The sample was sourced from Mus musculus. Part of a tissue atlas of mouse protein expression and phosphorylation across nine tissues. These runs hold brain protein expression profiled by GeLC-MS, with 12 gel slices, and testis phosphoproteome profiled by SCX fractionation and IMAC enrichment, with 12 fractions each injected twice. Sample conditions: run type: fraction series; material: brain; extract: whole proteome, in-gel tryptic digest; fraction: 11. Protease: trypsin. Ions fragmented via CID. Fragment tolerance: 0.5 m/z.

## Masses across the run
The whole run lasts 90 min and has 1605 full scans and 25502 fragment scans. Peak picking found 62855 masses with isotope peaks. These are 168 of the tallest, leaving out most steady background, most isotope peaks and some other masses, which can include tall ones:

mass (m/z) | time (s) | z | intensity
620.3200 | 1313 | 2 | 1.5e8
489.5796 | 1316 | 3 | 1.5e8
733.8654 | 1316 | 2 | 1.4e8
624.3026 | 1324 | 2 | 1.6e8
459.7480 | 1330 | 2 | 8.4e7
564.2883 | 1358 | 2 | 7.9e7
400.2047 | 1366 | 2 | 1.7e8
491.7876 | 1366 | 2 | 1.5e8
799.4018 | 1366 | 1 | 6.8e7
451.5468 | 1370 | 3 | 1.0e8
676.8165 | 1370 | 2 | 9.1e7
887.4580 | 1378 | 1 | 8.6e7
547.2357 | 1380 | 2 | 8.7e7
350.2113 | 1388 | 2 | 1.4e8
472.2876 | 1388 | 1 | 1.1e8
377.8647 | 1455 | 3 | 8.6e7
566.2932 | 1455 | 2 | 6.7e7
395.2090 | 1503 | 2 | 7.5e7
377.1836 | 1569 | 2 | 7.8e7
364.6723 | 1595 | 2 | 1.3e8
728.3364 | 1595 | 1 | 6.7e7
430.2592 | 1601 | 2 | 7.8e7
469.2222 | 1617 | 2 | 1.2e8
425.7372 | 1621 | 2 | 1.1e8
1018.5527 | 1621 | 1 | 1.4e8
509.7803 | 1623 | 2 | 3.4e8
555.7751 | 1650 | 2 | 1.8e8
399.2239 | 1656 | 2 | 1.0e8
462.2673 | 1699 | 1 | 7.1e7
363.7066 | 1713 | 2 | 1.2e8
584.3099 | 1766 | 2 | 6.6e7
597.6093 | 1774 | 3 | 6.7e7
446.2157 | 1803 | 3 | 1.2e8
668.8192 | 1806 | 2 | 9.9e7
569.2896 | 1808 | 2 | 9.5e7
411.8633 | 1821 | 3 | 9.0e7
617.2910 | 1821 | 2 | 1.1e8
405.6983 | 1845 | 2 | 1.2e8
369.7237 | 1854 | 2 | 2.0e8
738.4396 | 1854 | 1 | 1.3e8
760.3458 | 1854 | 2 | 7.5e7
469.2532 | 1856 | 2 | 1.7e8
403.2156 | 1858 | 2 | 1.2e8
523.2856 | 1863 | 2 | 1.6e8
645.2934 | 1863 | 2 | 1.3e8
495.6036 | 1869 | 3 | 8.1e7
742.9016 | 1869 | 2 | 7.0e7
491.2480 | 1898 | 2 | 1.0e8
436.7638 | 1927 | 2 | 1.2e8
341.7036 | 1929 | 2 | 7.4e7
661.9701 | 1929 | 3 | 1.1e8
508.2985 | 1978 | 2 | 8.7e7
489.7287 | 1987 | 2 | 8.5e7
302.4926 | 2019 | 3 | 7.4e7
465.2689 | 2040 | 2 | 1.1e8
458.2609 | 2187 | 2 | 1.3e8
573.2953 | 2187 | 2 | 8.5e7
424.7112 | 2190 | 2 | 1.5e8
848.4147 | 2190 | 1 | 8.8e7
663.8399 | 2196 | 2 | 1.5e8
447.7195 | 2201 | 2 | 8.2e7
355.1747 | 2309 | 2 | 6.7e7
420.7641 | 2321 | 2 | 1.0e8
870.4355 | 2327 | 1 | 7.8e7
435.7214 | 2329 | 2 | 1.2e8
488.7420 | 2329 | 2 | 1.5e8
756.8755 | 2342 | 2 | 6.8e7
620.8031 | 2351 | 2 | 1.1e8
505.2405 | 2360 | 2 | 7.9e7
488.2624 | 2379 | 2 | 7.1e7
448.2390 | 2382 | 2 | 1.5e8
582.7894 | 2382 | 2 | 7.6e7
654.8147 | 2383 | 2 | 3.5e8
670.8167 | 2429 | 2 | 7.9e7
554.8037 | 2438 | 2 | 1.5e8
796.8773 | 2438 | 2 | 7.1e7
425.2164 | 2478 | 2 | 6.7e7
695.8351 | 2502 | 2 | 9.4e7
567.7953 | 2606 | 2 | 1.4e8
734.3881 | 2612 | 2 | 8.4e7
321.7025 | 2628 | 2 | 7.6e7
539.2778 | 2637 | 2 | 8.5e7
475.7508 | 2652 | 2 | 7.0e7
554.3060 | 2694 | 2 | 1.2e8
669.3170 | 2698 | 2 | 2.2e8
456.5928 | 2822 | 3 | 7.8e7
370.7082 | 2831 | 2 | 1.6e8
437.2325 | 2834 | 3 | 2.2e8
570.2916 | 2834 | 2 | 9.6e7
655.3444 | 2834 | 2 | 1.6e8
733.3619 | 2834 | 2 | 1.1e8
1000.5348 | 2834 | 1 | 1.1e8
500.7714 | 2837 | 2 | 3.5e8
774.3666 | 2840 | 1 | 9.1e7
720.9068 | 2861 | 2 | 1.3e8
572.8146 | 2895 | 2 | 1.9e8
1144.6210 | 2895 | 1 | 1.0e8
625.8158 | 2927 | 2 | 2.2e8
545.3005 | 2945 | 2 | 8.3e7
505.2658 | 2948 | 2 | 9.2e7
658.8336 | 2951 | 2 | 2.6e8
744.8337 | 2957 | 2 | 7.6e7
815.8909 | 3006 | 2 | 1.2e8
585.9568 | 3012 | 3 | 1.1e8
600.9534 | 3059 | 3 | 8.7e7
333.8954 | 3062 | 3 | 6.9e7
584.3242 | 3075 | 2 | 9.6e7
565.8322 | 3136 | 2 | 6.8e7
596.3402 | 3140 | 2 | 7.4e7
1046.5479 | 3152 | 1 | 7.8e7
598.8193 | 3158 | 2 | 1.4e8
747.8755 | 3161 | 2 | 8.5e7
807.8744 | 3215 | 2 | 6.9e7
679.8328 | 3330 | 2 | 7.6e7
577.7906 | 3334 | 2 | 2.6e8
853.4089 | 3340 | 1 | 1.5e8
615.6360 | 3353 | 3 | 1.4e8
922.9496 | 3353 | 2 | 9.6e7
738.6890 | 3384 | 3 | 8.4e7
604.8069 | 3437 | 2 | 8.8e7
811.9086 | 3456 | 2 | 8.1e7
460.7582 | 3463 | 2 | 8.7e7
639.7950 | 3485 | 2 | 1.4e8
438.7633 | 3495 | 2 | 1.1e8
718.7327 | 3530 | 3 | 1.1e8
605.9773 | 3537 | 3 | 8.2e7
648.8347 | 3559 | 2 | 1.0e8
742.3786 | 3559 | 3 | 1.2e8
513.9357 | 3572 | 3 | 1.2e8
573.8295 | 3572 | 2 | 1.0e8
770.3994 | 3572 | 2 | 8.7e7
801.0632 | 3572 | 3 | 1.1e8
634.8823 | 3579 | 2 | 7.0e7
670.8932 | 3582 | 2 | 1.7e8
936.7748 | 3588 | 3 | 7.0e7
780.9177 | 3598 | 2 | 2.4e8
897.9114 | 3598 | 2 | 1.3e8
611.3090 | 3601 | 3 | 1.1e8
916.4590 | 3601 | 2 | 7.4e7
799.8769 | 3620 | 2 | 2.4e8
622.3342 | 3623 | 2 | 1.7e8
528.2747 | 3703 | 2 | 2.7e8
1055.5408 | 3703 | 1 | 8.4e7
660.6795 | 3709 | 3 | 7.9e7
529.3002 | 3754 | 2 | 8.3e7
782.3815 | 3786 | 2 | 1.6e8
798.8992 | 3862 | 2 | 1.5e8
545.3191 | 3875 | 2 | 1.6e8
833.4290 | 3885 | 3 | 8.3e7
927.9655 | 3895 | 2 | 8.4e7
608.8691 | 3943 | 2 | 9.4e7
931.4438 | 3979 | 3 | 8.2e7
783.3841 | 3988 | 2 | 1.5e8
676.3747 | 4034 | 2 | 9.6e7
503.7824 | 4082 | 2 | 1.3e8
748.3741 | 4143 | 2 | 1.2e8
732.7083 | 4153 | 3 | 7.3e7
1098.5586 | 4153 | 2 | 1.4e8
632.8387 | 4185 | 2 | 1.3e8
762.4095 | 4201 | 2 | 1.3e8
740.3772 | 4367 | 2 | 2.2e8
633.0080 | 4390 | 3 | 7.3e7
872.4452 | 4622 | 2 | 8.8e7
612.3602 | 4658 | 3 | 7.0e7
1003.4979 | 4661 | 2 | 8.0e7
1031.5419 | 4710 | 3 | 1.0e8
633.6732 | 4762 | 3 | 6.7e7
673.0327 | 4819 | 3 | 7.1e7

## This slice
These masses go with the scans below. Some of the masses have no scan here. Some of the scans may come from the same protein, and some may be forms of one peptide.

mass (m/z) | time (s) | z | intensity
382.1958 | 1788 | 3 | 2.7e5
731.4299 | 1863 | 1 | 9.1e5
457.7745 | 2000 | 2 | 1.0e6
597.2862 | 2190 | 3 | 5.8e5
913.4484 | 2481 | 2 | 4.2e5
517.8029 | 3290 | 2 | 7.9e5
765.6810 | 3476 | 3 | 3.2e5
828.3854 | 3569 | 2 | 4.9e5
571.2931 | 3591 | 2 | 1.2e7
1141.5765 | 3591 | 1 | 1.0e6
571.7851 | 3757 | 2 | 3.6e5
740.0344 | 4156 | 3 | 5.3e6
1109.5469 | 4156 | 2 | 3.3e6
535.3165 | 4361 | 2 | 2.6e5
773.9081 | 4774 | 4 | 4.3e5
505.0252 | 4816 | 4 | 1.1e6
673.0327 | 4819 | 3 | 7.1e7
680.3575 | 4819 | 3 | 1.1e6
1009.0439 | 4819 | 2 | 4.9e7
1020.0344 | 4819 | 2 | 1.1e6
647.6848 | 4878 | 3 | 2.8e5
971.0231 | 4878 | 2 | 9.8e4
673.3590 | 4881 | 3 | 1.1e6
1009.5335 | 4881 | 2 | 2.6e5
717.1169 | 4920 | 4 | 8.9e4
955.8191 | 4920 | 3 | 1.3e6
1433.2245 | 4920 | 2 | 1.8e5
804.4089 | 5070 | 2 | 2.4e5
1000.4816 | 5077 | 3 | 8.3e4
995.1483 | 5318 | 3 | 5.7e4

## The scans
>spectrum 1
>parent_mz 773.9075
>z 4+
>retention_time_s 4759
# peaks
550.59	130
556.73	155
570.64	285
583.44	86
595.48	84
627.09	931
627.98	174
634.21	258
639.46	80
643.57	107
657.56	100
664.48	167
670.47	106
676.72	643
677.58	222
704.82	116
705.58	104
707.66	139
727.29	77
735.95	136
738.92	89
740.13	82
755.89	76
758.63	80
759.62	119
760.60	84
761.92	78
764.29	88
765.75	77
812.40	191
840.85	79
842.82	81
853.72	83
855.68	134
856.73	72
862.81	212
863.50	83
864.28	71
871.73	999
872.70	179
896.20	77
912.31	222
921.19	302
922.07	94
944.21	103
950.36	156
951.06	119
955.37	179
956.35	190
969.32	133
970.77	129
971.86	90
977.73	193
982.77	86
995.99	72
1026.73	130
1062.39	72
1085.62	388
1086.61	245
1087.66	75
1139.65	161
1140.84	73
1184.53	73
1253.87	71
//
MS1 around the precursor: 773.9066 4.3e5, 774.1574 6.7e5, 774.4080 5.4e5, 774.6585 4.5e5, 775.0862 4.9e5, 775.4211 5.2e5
Shortlist:
* NIILEEGKEILVGDVGQTVDDPYTTFVK | near certain
Protein: Cofilin-1 (Cfl1, P18760)
Assignments:
  570.64 b10²⁺
  583.44 b5
  595.48 y5
  627.09 b11²⁺
  643.57 y11²⁺
  676.72 b12²⁺
  707.66 y12²⁺
  735.95 y13²⁺
  758.63 y6
  812.40 b15²⁺
  840.85 b16²⁺
  855.68 y7
  856.73 y7 13C
  871.73 y16²⁺
  921.19 y17²⁺
  955.37 b18²⁺
  977.73 y18²⁺
  1026.73 b9
  1062.39 b20²⁺
  1085.62 y9
  1086.61 y9 13C
  1139.65 b10
  1140.84 b10 13C
  1184.53 y10

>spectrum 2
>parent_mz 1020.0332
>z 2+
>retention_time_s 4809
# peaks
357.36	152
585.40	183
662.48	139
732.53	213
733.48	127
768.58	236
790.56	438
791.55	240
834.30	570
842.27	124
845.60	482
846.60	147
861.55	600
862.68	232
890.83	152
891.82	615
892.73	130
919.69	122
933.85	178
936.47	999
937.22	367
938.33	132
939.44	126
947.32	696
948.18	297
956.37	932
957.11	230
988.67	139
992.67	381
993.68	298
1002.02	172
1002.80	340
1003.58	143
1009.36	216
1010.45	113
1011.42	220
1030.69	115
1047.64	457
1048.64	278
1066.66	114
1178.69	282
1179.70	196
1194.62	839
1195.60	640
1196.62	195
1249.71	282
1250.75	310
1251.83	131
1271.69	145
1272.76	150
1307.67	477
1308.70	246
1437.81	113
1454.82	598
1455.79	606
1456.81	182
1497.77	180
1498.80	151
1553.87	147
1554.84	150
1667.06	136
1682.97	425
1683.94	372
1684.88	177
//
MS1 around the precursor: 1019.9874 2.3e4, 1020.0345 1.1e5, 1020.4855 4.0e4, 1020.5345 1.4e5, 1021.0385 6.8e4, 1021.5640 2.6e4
Shortlist:
* KEDLVFIFWAPENAPLK plus a sodium ion in place of a proton (+21.982 Da), site not determined | very likely
Protein: Cofilin-1 (Cfl1, P18760)
Assignments:
  357.36 y3
  585.40 b5
  732.53 b6
  733.48 b6 13C
  790.56 y7
  791.55 y7 13C
  834.30 y14²⁺
  845.60 b7
  846.60 b7 13C
  861.55 y8
  862.68 y8 13C
  891.82 y15²⁺
  947.32 b16²⁺ or y16-H2O²⁺
  956.37 y16²⁺
  992.67 b8
  993.68 b8 13C
  1011.42 p-H2O²⁺
  1030.69 y9-NH3
  1047.64 y9
  1048.64 y9 13C
  1178.69 b9
  1179.70 b9 13C
  1194.62 y10
  1195.60 y10 13C
  1249.71 b10
  1307.67 y11
  1308.70 y11 13C
  1437.81 y12-NH3
  1454.82 y12
  1455.79 y12 13C
  1497.77 b12
  1498.80 b12 13C
  1553.87 y13
  1554.84 y13 13C
  1667.06 y14
  1682.97 b14
  1683.94 b14 13C

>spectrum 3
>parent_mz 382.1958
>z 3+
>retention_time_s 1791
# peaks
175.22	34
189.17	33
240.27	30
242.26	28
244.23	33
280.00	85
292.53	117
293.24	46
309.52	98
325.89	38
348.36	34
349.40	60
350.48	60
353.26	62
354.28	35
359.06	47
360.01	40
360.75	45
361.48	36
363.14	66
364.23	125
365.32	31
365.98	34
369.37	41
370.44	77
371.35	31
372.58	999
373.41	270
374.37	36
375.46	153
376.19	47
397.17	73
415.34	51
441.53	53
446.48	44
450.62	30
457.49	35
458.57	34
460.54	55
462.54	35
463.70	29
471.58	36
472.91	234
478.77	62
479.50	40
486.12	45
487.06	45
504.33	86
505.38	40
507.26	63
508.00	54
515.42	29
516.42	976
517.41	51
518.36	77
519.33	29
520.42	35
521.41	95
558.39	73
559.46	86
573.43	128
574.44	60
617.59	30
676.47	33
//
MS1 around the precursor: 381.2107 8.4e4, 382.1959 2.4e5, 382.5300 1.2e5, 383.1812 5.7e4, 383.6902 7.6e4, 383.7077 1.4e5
Shortlist: no reliable match

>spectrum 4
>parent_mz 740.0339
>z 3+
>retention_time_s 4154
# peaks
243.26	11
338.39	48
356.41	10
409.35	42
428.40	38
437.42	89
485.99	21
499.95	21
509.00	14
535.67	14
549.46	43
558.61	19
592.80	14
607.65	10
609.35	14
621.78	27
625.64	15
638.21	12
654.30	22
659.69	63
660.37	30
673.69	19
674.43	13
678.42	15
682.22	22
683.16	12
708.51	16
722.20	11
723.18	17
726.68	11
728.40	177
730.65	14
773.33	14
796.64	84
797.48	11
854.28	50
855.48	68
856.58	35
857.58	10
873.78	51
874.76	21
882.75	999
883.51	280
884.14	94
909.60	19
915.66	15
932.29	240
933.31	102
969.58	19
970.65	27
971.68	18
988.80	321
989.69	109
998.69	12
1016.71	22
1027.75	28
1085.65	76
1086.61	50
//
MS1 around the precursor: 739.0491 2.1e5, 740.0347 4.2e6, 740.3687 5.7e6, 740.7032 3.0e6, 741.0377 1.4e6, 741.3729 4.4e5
Shortlist:
* EILVGDVGQTVDDPYTTFVK and a sodium ion in place of a proton (+21.982 Da), position not fixed by the fragments | toss-up
Protein: Cofilin-1 (Cfl1, P18760), if the peptide is right
Assignments:
  338.39 b3-H2O
  428.40 y7²⁺
  437.42 b4-H2O
  485.99 y8²⁺
  855.48 y7
  856.58 y7 13C
  882.75 y16²⁺
  932.29 y17²⁺
  970.65 y8
  971.68 y8 13C
  988.80 y18²⁺
  1027.75 b19-H2O²⁺
  1085.65 y9
  1086.61 y9 13C

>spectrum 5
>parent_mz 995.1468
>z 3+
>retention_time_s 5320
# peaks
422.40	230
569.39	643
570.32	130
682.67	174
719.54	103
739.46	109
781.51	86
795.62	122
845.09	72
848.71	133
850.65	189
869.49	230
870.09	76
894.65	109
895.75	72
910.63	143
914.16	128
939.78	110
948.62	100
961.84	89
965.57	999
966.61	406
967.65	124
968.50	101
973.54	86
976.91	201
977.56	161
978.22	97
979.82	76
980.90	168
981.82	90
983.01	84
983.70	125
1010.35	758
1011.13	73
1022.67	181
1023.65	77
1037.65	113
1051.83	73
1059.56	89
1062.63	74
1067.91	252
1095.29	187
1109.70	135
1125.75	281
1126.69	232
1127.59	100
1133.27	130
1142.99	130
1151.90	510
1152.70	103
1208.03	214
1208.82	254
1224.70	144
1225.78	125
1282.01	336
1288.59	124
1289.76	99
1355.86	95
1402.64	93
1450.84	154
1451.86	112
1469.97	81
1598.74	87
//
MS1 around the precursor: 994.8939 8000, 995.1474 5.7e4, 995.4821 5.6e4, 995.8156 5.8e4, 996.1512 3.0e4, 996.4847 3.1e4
Shortlist:
* IISFEEMDPPENIDDIQSDLIFFQK | near certain
Protein: Interleukin-18 (Il18, P70380)
Assignments:
  422.40 y3
  569.39 y4
  570.32 y4 13C
  682.67 y5
  719.54 b6
  795.62 y6
  848.71 y14²⁺
  850.65 b7
  910.63 y7
  961.84 y16²⁺
  965.57 b8
  966.61 b8 13C
  979.82 y8-H2O
  1010.35 y17²⁺
  1037.65 b18²⁺
  1062.63 b9
  1067.91 y18²⁺
  1095.29 b19²⁺
  1125.75 y9
  1126.69 y9 13C
  1133.27 y19²⁺
  1151.90 b20²⁺
  1282.01 b22²⁺
  1288.59 b11
  1289.76 b11 13C
  1402.64 b12
  1450.84 y12-H2O
  1451.86 y12-H2O 13C

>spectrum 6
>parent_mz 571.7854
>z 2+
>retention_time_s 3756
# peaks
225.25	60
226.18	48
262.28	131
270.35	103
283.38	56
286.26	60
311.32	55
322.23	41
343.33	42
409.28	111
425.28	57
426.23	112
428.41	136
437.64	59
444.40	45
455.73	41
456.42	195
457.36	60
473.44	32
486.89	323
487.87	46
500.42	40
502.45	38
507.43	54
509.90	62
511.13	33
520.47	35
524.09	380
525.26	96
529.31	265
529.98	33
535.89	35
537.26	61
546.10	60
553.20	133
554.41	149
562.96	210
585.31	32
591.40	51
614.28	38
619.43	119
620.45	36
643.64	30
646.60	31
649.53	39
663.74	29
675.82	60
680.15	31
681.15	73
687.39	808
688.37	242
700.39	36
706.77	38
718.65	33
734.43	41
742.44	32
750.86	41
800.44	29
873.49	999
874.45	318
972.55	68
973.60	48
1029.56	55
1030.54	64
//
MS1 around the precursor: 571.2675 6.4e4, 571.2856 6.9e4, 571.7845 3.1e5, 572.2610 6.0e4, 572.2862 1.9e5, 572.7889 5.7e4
Shortlist:
* LGVWYN(deam)SFR | near certain
Protein: Peroxiredoxin-like 2A (Prxl2a, Q9CYH2)
Assignments:
  270.35 b3
  322.23 y2
  409.28 y3
  428.41 y6-H2O²⁺ or a4
  456.42 b4
  457.36 b4 13C
  486.89 y7²⁺
  562.96 p-H2O²⁺
  591.40 a5
  619.43 b5
  620.45 b5 13C
  687.39 y5
  688.37 y5 13C
  734.43 b6
  873.49 y6
  874.45 y6 13C
  972.55 y7
  973.60 y7 13C
  1029.56 y8

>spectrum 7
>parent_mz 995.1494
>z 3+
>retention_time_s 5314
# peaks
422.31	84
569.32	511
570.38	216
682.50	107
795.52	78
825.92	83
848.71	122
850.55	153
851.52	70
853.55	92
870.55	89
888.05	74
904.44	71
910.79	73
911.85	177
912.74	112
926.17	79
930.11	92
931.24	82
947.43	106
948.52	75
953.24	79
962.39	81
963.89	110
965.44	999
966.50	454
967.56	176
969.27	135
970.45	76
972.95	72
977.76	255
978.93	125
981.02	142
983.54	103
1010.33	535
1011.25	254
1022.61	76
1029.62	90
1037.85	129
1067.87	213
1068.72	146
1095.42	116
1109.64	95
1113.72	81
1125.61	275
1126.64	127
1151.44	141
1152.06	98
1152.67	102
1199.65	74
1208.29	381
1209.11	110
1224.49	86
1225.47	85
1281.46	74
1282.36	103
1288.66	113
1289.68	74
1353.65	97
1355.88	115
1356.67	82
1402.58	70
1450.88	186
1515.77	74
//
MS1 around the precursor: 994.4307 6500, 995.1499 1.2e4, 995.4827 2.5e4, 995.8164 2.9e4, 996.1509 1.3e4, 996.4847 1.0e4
The same precursor as scan 5 and at about the same time. The peaks in common include that scan's y3, y4, y5, y6, y9, y14²⁺, y17²⁺ and y18²⁺.
Shortlist:
* IISFEEMDPPENIDDIQSDLIFFQK | near certain
Protein: Interleukin-18 (Il18, P70380)
Assignments:
  422.31 y3
  569.32 y4
  570.38 y4 13C
  682.50 y5
  795.52 y6
  848.71 y14²⁺
  850.55 b7
  851.52 b7 13C
  930.11 b16²⁺
  947.43 b8-H2O
  948.52 b8-H2O 13C
  965.44 b8
  966.50 b8 13C
  1010.33 y17²⁺
  1067.87 y18²⁺
  1125.61 y9
  1126.64 y9 13C
  1151.44 b20²⁺
  1208.29 b21²⁺
  1288.66 b11
  1289.68 b11 13C
  1353.65 y11
  1402.58 b12
  1515.77 b13

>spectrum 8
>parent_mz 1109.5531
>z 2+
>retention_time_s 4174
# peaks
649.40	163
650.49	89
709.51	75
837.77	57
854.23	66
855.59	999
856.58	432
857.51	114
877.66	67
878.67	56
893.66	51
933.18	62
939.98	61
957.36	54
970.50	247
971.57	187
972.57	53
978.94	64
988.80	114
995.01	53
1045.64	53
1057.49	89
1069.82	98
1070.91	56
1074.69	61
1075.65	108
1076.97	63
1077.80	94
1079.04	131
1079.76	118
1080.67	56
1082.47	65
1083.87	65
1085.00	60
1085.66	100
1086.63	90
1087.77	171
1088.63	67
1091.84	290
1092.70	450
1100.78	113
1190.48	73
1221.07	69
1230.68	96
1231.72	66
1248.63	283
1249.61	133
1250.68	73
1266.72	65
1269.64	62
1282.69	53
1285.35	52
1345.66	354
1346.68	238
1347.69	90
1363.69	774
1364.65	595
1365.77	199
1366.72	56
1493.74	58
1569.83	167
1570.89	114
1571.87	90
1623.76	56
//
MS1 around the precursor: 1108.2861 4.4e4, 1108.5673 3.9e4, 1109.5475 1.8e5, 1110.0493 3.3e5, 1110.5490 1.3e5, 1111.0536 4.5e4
Shortlist:
* EILVGDVGQTVDDPYTTFVK and a sodium ion in place of a proton (+21.982 Da), position not fixed by the fragments | toss-up
Protein: Cofilin-1 (Cfl1, P18760), if the peptide is right
Assignments:
  649.40 b6
  650.49 b6 13C
  855.59 y7
  856.58 y7 13C
  970.50 y8
  971.57 y8 13C
  988.80 y18²⁺
  1085.66 y9
  1100.78 p-H2O²⁺
  1230.68 b12-H2O
  1248.63 b12
  1249.61 b12 13C
  1345.66 b13-H2O
  1363.69 b13
  1364.65 b13 13C
  1569.83 y14
  1570.89 y14 13C
  1623.76 b15

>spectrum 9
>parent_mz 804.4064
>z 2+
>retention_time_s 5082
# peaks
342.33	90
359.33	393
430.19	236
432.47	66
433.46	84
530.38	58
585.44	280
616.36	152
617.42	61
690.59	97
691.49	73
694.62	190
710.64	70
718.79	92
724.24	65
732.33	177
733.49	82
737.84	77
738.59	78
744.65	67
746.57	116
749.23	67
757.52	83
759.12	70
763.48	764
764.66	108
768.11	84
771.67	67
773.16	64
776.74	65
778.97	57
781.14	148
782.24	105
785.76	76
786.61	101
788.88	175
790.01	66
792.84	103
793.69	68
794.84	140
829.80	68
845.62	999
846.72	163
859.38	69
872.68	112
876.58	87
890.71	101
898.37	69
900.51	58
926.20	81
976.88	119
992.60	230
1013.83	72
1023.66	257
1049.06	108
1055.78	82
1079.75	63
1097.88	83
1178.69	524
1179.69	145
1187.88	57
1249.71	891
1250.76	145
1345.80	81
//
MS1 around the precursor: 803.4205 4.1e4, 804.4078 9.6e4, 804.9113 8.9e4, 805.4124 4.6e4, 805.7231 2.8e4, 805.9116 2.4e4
Compared with scan 2, this peptide measures about 431.25 Da lighter. The peaks in common include scan 2's b5, b6, b7, b8, b9 and b10. Shifted by that mass: scan 2's y7 to 359.33 (y3 here), y8 to 430.19 (y4 here), y9 to 616.36 (y5 here), y10 to 763.48 (y6 here), y11 to 876.58 (y7 here).
Shortlist:
* KEDLVFIFWAPEN | near certain
Protein: Cofilin-1 (Cfl1, P18760)
Assignments:
  359.33 y3
  430.19 y4
  585.44 b5
  616.36 y5
  617.42 y5 13C
  732.33 b6
  733.49 b6 13C
  763.48 y6
  764.66 y6 13C
  845.62 b7
  846.72 b7 13C
  859.38 y7-NH3
  876.58 y7
  992.60 b8
  1023.66 y8
  1178.69 b9
  1179.69 b9 13C
  1249.71 b10
  1250.76 b10 13C

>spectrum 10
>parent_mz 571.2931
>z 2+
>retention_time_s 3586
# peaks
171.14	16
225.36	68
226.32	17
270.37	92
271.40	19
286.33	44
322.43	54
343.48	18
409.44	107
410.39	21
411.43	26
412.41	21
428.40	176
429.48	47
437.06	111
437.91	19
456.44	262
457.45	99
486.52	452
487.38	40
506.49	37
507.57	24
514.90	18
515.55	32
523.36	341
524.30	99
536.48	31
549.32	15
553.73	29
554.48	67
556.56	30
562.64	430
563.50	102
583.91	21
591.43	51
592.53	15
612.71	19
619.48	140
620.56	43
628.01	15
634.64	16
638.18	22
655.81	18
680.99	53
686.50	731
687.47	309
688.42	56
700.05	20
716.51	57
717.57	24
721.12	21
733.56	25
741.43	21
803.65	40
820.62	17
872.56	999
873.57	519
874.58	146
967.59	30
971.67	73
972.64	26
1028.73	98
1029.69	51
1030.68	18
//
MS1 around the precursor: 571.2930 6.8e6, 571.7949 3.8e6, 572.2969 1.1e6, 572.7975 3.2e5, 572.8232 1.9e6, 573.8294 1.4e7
Relative to scan 6, the neutral mass is about 0.98 Da lighter. Shared peaks include scan 6's b3, b4, b5, y2, y3 and y7²⁺.
Shortlist:
* LGVWYNSFR | near certain
Protein: Peroxiredoxin-like 2A (Prxl2a, Q9CYH2)
Assignments:
  270.37 b3
  322.43 y2
  409.44 y3
  410.39 y3 13C
  437.06 y6²⁺
  456.44 b4
  457.45 b4 13C
  486.52 y7²⁺
  523.36 y4
  524.30 y4 13C
  562.64 p-H2O²⁺
  619.48 b5
  620.56 b5 13C
  686.50 y5
  687.47 y5 13C
  716.51 b6-NH3
  717.57 b6-NH3 13C
  733.56 b6
  803.65 b7-NH3
  872.56 y6
  873.57 y6 13C
  967.59 b8
  971.67 y7
  972.64 y7 13C
  1028.73 y8
  1029.69 y8 13C

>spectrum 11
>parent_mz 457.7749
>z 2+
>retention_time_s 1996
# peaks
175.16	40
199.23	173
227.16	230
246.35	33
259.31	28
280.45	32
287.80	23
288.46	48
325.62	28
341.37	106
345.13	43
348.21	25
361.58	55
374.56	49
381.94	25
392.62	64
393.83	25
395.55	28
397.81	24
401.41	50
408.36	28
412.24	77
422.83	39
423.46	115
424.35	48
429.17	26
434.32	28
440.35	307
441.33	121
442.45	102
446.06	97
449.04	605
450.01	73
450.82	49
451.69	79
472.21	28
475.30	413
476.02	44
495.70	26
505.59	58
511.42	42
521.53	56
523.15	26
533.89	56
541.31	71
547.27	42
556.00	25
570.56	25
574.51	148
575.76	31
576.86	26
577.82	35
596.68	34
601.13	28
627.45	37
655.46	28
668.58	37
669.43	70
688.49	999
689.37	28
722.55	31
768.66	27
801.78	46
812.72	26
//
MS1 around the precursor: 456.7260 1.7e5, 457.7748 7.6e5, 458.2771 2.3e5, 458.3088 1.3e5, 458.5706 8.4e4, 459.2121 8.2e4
Shortlist:
* ILNVTQAR | near certain
Protein: Transmembrane protein 126A (Tmem126a, Q9D8Y1)
Assignments:
  175.16 y1
  199.23 a2
  227.16 b2
  246.35 y2
  341.37 b3
  423.46 b4-NH3
  440.35 b4
  441.33 b4 13C
  449.04 p-H2O²⁺
  475.30 y4
  541.31 b5
  574.51 y5
  669.43 b6
  688.49 y6
  689.37 y6 13C
  722.55 b7-H2O

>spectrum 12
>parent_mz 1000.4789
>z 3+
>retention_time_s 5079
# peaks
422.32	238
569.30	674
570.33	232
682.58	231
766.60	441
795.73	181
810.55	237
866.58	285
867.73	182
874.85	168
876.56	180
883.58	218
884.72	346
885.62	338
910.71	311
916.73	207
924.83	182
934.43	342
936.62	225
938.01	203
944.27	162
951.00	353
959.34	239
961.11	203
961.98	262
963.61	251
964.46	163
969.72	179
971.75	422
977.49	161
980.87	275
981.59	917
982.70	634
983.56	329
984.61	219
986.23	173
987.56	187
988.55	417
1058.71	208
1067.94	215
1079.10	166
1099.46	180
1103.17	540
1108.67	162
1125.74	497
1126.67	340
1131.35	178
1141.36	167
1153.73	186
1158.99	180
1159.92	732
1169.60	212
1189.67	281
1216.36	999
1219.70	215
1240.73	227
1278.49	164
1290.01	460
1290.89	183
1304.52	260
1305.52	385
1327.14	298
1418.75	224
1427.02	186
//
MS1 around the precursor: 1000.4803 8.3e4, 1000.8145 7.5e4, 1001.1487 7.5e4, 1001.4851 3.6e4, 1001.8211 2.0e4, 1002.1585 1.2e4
Relative to scan 7, this peptide measures about 15.99 Da heavier. Shared peaks include scan 7's y3, y4, y5, y6, y9 and y18²⁺. Moved by the same mass, divided by the ion's charge: scan 7's b7 to 866.58, b8 to 981.59, b11 to 1304.52, b12 to 1418.75, b16²⁺ to 938.01.
Shortlist:
* IISFEEM(ox)DPPENIDDIQSDLIFFQK | near certain
Protein: Interleukin-18 (Il18, P70380)
Assignments:
  422.32 y3
  569.30 y4
  570.33 y4 13C
  682.58 y5
  766.60 b13²⁺
  795.73 y6
  866.58 b7
  867.73 b7 13C
  910.71 y7
  938.01 b16²⁺
  963.61 b8-H2O
  964.46 b8-H2O 13C
  981.59 b8
  982.70 b8 13C
  1067.94 y18²⁺
  1103.17 b19²⁺
  1108.67 y9-NH3
  1125.74 y9
  1126.67 y9 13C
  1141.36 y19²⁺
  1159.92 b20²⁺
  1216.36 b21²⁺
  1290.01 b22²⁺
  1304.52 b11
  1418.75 b12

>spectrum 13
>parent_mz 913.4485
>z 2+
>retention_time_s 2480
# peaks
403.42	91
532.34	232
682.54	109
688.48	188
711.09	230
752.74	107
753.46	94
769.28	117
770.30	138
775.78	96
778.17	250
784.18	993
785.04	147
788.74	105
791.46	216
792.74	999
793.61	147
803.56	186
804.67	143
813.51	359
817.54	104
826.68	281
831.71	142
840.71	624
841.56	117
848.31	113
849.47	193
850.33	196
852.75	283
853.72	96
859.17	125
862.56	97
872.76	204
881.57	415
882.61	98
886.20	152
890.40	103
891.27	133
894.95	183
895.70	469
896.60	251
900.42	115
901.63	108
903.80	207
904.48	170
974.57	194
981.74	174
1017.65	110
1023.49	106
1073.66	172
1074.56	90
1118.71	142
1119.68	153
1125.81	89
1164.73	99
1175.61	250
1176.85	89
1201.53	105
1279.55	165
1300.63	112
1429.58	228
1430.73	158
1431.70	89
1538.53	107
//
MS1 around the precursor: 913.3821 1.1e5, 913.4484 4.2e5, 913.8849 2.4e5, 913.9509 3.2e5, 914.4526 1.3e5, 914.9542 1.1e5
Shortlist:
* LEYGGMGHEVQVEHIK | near certain
Protein: Carboxymethylenebutenolidase homolog (Cmbl, Q8R1G2)
Assignments:
  682.54 y12²⁺
  711.09 y13²⁺
  753.46 y6
  784.18 b14²⁺
  792.74 y14²⁺
  840.71 b15²⁺
  852.75 y7
  853.72 y7 13C
  904.48 p-H2O²⁺
  974.57 b9
  981.74 y8
  1073.66 b10
  1074.56 b10 13C
  1118.71 y9
  1175.61 y10
  1201.53 b11
  1300.63 b12

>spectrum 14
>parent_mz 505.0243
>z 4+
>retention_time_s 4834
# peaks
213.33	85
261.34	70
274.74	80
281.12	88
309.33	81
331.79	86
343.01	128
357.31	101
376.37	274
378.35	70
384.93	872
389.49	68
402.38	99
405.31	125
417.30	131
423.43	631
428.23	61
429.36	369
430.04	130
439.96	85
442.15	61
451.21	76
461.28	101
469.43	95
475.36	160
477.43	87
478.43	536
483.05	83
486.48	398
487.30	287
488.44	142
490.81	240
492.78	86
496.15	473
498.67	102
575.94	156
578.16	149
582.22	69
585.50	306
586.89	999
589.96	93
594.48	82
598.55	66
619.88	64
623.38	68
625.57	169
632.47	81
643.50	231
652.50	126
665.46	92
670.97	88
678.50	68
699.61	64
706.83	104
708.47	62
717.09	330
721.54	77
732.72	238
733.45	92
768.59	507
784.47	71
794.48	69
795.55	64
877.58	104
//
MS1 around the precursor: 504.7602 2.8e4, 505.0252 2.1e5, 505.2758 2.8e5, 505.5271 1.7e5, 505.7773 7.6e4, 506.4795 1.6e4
Relative to scan 2, this peptide measures about 21.98 Da lighter. Recurring here: that scan's b5, b6 and y3. Moved by the same mass: scan 2's y7 to 768.59.
Shortlist:
* KEDLVFIFWAPENAPLK | near certain
Protein: Cofilin-1 (Cfl1, P18760)
Assignments:
  357.31 y3
  384.93 y7²⁺
  423.43 b7²⁺
  469.43 b4-NH3
  486.48 b4
  585.50 b5
  586.89 y10²⁺
  589.96 b9²⁺
  625.57 b10²⁺
  643.50 y11²⁺
  717.09 y12²⁺
  732.72 b6
  768.59 y7

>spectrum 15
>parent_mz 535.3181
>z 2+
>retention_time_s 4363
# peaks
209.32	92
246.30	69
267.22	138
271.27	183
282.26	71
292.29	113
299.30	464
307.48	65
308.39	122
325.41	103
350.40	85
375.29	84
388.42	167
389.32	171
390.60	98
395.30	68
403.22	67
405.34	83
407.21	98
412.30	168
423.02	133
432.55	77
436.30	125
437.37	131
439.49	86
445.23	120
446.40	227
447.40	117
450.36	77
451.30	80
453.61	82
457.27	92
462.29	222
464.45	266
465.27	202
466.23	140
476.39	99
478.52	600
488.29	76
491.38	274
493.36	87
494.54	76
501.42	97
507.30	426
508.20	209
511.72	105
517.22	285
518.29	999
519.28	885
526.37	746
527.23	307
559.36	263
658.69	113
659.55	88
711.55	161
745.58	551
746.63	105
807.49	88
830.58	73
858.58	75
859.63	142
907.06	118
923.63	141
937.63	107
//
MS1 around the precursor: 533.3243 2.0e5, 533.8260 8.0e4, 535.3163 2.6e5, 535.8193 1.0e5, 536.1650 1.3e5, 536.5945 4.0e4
Shortlist:
* NPLSVLEAVK | near certain
Protein: Peroxiredoxin-like 2A (Prxl2a, Q9CYH2)
Assignments:
  246.30 y2
  299.30 y3-H2O
  325.41 b3
  395.30 b4-NH3
  412.30 b4
  446.40 y4
  478.52 y9²⁺
  493.36 b5-H2O
  526.37 p-H2O²⁺
  559.36 y5
  745.58 y7
  746.63 y7 13C
  807.49 b8-NH3
  858.58 y8
  923.63 b9
  937.63 y9-H2O

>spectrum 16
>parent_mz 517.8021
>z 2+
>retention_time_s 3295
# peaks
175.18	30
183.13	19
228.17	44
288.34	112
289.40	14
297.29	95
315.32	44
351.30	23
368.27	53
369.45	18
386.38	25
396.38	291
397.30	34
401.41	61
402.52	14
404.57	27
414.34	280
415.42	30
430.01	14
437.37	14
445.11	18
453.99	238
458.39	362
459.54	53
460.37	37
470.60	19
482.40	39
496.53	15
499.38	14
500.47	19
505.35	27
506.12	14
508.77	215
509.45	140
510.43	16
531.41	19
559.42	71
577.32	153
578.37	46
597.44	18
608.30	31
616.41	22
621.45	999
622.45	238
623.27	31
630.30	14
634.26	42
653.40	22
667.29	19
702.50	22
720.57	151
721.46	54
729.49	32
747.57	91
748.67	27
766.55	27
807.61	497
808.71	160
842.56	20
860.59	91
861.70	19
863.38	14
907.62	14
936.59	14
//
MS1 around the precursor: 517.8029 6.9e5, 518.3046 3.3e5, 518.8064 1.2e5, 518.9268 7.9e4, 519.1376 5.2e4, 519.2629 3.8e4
Shortlist:
* AGVSVYGIIR | near certain
Protein: Carboxymethylenebutenolidase homolog (Cmbl, Q8R1G2)
Assignments:
  175.18 y1
  228.17 b3
  288.34 y2
  297.29 b4-H2O
  315.32 b4
  386.38 a5
  396.38 b5-H2O
  401.41 y3
  402.52 y3 13C
  404.57 y7²⁺
  414.34 b5
  415.42 b5 13C
  453.99 y8²⁺
  458.39 y4
  459.54 y4 13C
  482.40 y9²⁺
  508.77 p-H2O²⁺
  559.42 b6-H2O
  577.32 b6
  578.37 b6 13C
  616.41 b7-H2O
  621.45 y5
  622.45 y5 13C
  702.50 y6-H2O
  720.57 y6
  721.46 y6 13C
  729.49 b8-H2O
  747.57 b8
  748.67 b8 13C
  807.61 y7
  808.71 y7 13C
  842.56 b9-H2O
  860.59 b9
  861.70 b9 13C

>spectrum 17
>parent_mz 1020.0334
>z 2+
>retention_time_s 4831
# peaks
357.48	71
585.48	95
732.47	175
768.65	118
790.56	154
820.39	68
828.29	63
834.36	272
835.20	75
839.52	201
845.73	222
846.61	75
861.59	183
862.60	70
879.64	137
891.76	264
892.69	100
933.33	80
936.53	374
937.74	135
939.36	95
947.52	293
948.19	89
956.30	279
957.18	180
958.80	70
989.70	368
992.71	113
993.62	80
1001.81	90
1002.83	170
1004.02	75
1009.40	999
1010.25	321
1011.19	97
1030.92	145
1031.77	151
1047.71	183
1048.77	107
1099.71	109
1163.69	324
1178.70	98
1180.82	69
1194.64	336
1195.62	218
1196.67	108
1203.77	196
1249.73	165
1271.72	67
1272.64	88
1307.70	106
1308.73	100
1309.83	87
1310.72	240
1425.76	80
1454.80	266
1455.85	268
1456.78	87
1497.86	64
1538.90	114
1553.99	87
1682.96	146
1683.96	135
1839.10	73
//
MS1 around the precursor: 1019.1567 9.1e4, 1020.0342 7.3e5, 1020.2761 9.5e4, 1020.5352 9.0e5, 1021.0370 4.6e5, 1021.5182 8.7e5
The same precursor as scan 2 and at about the same time. The peaks in common include scan 2's y9, y10, y11, y12, y13, y14²⁺, y15²⁺ and y16²⁺.
Shortlist:
* KEDLVFIFWAPENAPLK with a sodium ion in place of a proton (+21.982 Da) (unlocalised) | very likely
Protein: Cofilin-1 (Cfl1, P18760)
Assignments:
  357.48 y3
  585.48 b5
  732.47 b6
  768.65 y13-H2O²⁺
  790.56 y7
  834.36 y14²⁺
  845.73 b7
  846.61 b7 13C
  861.59 y8
  862.60 y8 13C
  891.76 y15²⁺
  956.30 y16²⁺
  992.71 b8
  993.62 b8 13C
  1047.71 y9
  1048.77 y9 13C
  1178.70 b9
  1194.64 y10
  1195.62 y10 13C
  1249.73 b10
  1307.70 y11
  1308.73 y11 13C
  1454.80 y12
  1455.85 y12 13C
  1497.86 b12
  1553.99 y13
  1682.96 b14
  1683.96 b14 13C

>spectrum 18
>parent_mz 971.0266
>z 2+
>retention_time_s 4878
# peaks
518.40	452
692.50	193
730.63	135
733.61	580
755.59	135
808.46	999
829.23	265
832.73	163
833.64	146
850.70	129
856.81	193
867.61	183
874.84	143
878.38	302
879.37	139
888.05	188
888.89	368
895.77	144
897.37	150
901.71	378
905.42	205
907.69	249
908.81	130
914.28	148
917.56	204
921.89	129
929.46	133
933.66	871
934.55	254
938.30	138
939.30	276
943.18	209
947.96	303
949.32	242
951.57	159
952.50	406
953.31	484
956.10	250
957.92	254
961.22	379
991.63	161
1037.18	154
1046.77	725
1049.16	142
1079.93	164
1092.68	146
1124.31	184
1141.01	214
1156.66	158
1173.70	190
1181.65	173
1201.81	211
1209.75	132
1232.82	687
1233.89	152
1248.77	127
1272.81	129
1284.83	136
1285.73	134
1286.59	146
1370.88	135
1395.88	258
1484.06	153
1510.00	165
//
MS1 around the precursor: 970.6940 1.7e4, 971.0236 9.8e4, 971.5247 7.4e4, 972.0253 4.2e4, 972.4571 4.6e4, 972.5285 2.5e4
Shortlist:
* GNIFNYWITVSKPVFR | near certain
Protein: Transmembrane protein 126A (Tmem126a, Q9D8Y1)
Assignments:
  518.40 y4
  733.61 y6
  755.59 y12²⁺
  829.23 y13²⁺
  832.73 y7
  878.38 b7-NH3
  879.37 b7-NH3 13C
  933.66 y8
  934.55 y8 13C
  991.63 b8-NH3
  1046.77 y9
  1092.68 b9-NH3
  1232.82 y10
  1233.89 y10 13C
  1395.88 y11
  1510.00 y12

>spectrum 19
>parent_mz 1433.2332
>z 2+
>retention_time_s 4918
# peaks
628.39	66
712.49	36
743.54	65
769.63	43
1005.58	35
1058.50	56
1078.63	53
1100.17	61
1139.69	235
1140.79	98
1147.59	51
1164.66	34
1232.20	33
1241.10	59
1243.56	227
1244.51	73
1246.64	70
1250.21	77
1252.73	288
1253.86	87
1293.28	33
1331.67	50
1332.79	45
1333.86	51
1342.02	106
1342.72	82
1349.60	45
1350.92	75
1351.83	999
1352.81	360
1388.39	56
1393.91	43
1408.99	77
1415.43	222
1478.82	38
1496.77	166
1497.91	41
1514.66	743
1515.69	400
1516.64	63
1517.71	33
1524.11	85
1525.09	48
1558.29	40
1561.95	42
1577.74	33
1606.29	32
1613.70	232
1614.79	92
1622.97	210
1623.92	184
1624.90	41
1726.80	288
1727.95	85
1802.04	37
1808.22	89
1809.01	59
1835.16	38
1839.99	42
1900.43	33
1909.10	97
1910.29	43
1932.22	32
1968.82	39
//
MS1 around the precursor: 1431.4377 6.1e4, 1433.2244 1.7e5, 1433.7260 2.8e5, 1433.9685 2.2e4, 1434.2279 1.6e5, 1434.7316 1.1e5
Shortlist:
* NIILEEGKEILVGDVGQTVDDPYTTF | near certain
Protein: Cofilin-1 (Cfl1, P18760)
Assignments:
  628.39 y5
  712.49 b6
  1058.50 y9
  1139.69 b10
  1140.79 b10 13C
  1243.56 y11
  1244.51 y11 13C
  1252.73 b11
  1253.86 b11 13C
  1333.86 b12-H2O
  1342.72 y12
  1351.83 b12
  1352.81 b12 13C
  1408.99 b13
  1496.77 y14-H2O
  1497.91 y14-H2O 13C
  1514.66 y14
  1515.69 y14 13C
  1613.70 y15
  1614.79 y15 13C
  1622.97 b15
  1623.92 b15 13C
  1726.80 y16
  1727.95 y16 13C
  1808.22 b17
  1839.99 y17
  1909.10 b18
  1910.29 b18 13C

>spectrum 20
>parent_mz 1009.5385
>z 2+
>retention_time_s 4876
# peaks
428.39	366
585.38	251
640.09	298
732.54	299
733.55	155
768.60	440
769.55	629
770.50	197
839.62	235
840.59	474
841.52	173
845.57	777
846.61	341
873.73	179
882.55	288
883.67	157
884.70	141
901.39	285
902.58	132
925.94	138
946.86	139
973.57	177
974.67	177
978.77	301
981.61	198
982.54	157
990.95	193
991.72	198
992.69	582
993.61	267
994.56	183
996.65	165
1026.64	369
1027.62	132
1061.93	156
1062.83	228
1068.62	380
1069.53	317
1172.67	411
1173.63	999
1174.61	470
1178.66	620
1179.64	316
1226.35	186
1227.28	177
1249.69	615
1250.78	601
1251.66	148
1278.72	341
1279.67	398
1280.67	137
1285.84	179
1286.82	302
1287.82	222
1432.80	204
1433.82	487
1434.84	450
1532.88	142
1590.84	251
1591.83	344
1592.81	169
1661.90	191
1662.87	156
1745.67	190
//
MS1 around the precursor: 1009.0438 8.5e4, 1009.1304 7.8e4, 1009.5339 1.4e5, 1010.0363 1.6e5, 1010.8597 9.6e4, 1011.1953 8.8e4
Compared with scan 2, this peptide measures about 20.99 Da lighter. The peaks in common include scan 2's b5, b6, b7, b8, b9 and b10. Shifted by that mass: scan 2's b14 to 1661.90, y7 to 769.55, y8 to 840.59, y9 to 1026.64, y10 to 1173.63.
Shortlist:
* KEDLVFIFWAPEN(deam)APLK | near certain
Protein: Cofilin-1 (Cfl1, P18760)
Assignments:
  428.39 y4
  585.38 b5
  732.54 b6
  733.55 b6 13C
  769.55 y7
  770.50 y7 13C
  840.59 y8
  841.52 y8 13C
  845.57 b7
  846.61 b7 13C
  974.67 b8-H2O
  992.69 b8
  993.61 b8 13C
  1026.64 y9
  1027.62 y9 13C
  1173.63 y10
  1174.61 y10 13C
  1178.66 b9
  1179.64 b9 13C
  1249.69 b10
  1250.78 b10 13C
  1286.82 y11
  1287.82 y11 13C
  1433.82 y12
  1434.84 y12 13C
  1532.88 y13
  1590.84 b13
  1661.90 b14
  1662.87 b14 13C

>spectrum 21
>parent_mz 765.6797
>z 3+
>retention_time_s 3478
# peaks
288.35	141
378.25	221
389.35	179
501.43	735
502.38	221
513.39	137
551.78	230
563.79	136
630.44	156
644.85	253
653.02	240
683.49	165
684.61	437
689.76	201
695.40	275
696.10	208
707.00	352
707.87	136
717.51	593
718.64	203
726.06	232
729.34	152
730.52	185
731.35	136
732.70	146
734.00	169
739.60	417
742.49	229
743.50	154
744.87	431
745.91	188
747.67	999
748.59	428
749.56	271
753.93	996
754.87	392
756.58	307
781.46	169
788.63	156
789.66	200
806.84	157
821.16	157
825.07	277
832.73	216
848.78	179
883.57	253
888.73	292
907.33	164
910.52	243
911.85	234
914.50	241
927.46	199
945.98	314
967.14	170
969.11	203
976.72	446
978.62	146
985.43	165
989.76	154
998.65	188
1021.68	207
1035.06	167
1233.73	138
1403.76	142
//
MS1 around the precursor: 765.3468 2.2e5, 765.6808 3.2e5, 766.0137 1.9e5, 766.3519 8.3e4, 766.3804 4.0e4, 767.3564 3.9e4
Shortlist:
* QPVFEDMTDIDQSASEPQTR as its M+1 isotope | very likely
Protein: Interleukin-18 (Il18, P70380)
Assignments:
  501.43 y4
  502.38 y4 13C
  630.44 y5
  717.51 y6
  718.64 y6 13C
  744.87 b13-H2O²⁺
  753.93 b13²⁺
  789.66 b14²⁺ or y14²⁺
  832.73 b15²⁺
  911.85 y16²⁺
  945.98 b17²⁺
  985.43 y17²⁺ or y9-H2O
  1035.06 y18²⁺

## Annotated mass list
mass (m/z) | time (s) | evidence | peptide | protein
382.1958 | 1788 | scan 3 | no label | -
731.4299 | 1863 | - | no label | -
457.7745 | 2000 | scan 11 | ILNVTQAR | Tmem126a
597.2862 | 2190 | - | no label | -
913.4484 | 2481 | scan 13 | LEYGGMGHEVQVEHIK | Cmbl
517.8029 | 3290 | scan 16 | AGVSVYGIIR | Cmbl
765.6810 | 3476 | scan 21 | QPVFEDMTDIDQSASEPQTR as its M+1 isotope | Il18
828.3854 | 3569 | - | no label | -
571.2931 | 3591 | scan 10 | LGVWYNSFR | Prxl2a
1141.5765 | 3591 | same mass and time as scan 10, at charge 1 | LGVWYNSFR | Prxl2a
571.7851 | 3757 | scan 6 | LGVWYN(deam)SFR | Prxl2a
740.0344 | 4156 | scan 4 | EILVGDVGQTVDDPYTTFVK and a sodium ion in place of a proton (+21.982 Da), position not fixed by the fragments (only a guess) | Cfl1, if the peptide is right
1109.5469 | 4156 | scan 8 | EILVGDVGQTVDDPYTTFVK + a sodium ion in place of a proton (+21.982 Da) (site open) (only a guess) | Cfl1, if the peptide is right
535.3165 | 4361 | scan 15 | NPLSVLEAVK | Prxl2a
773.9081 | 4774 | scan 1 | NIILEEGKEILVGDVGQTVDDPYTTFVK | Cfl1
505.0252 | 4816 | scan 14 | KEDLVFIFWAPENAPLK | Cfl1
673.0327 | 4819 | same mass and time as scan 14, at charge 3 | KEDLVFIFWAPENAPLK | Cfl1
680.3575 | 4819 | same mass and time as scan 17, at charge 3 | KEDLVFIFWAPENAPLK and a sodium ion in place of a proton (+21.982 Da), position not fixed by the fragments | Cfl1
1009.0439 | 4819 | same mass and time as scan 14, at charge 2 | KEDLVFIFWAPENAPLK | Cfl1
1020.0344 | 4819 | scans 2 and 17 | KEDLVFIFWAPENAPLK and a sodium ion in place of a proton (+21.982 Da), position not fixed by the fragments | Cfl1
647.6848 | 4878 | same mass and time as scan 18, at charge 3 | GNIFNYWITVSKPVFR | Tmem126a
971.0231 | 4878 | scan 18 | GNIFNYWITVSKPVFR | Tmem126a
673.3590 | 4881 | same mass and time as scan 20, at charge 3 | KEDLVFIFWAPEN(deam)APLK | Cfl1
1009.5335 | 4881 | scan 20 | KEDLVFIFWAPEN(deam)APLK | Cfl1
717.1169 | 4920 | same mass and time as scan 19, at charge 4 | NIILEEGKEILVGDVGQTVDDPYTTF | Cfl1
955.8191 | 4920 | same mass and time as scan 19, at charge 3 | NIILEEGKEILVGDVGQTVDDPYTTF | Cfl1
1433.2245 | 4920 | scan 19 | NIILEEGKEILVGDVGQTVDDPYTTF | Cfl1
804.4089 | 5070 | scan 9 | KEDLVFIFWAPEN | Cfl1
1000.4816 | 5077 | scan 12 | IISFEEM(ox)DPPENIDDIQSDLIFFQK | Il18
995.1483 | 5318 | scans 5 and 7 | IISFEEMDPPENIDDIQSDLIFFQK | Il18

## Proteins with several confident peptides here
- Scans 1, 2, 9, 14, 17, 19 and 20: 4 peptides of Cofilin-1 (Cfl1, P18760). These scans cover residues 46-73 and 96-112 of its 166 residues. Scans 4 and 8 may belong here too.
- Scans 5, 7, 12 and 21: 2 peptides of Interleukin-18 (Il18, P70380). These scans cover residues 61-80 and 114-138 of its 192 residues.
- Scans 6, 10 and 15: 2 peptides of Peroxiredoxin-like 2A (Prxl2a, Q9CYH2). These scans cover residues 145-153 and 197-206 of its 218 residues.
- Scans 11 and 18: 2 peptides of Transmembrane protein 126A (Tmem126a, Q9D8Y1). These scans cover residues 58-65 and 143-158 of its 196 residues.
- Scans 13 and 16: 2 peptides of Carboxymethylenebutenolidase homolog (Cmbl, Q8R1G2). These scans cover residues 16-31 and 150-159 of its 245 residues.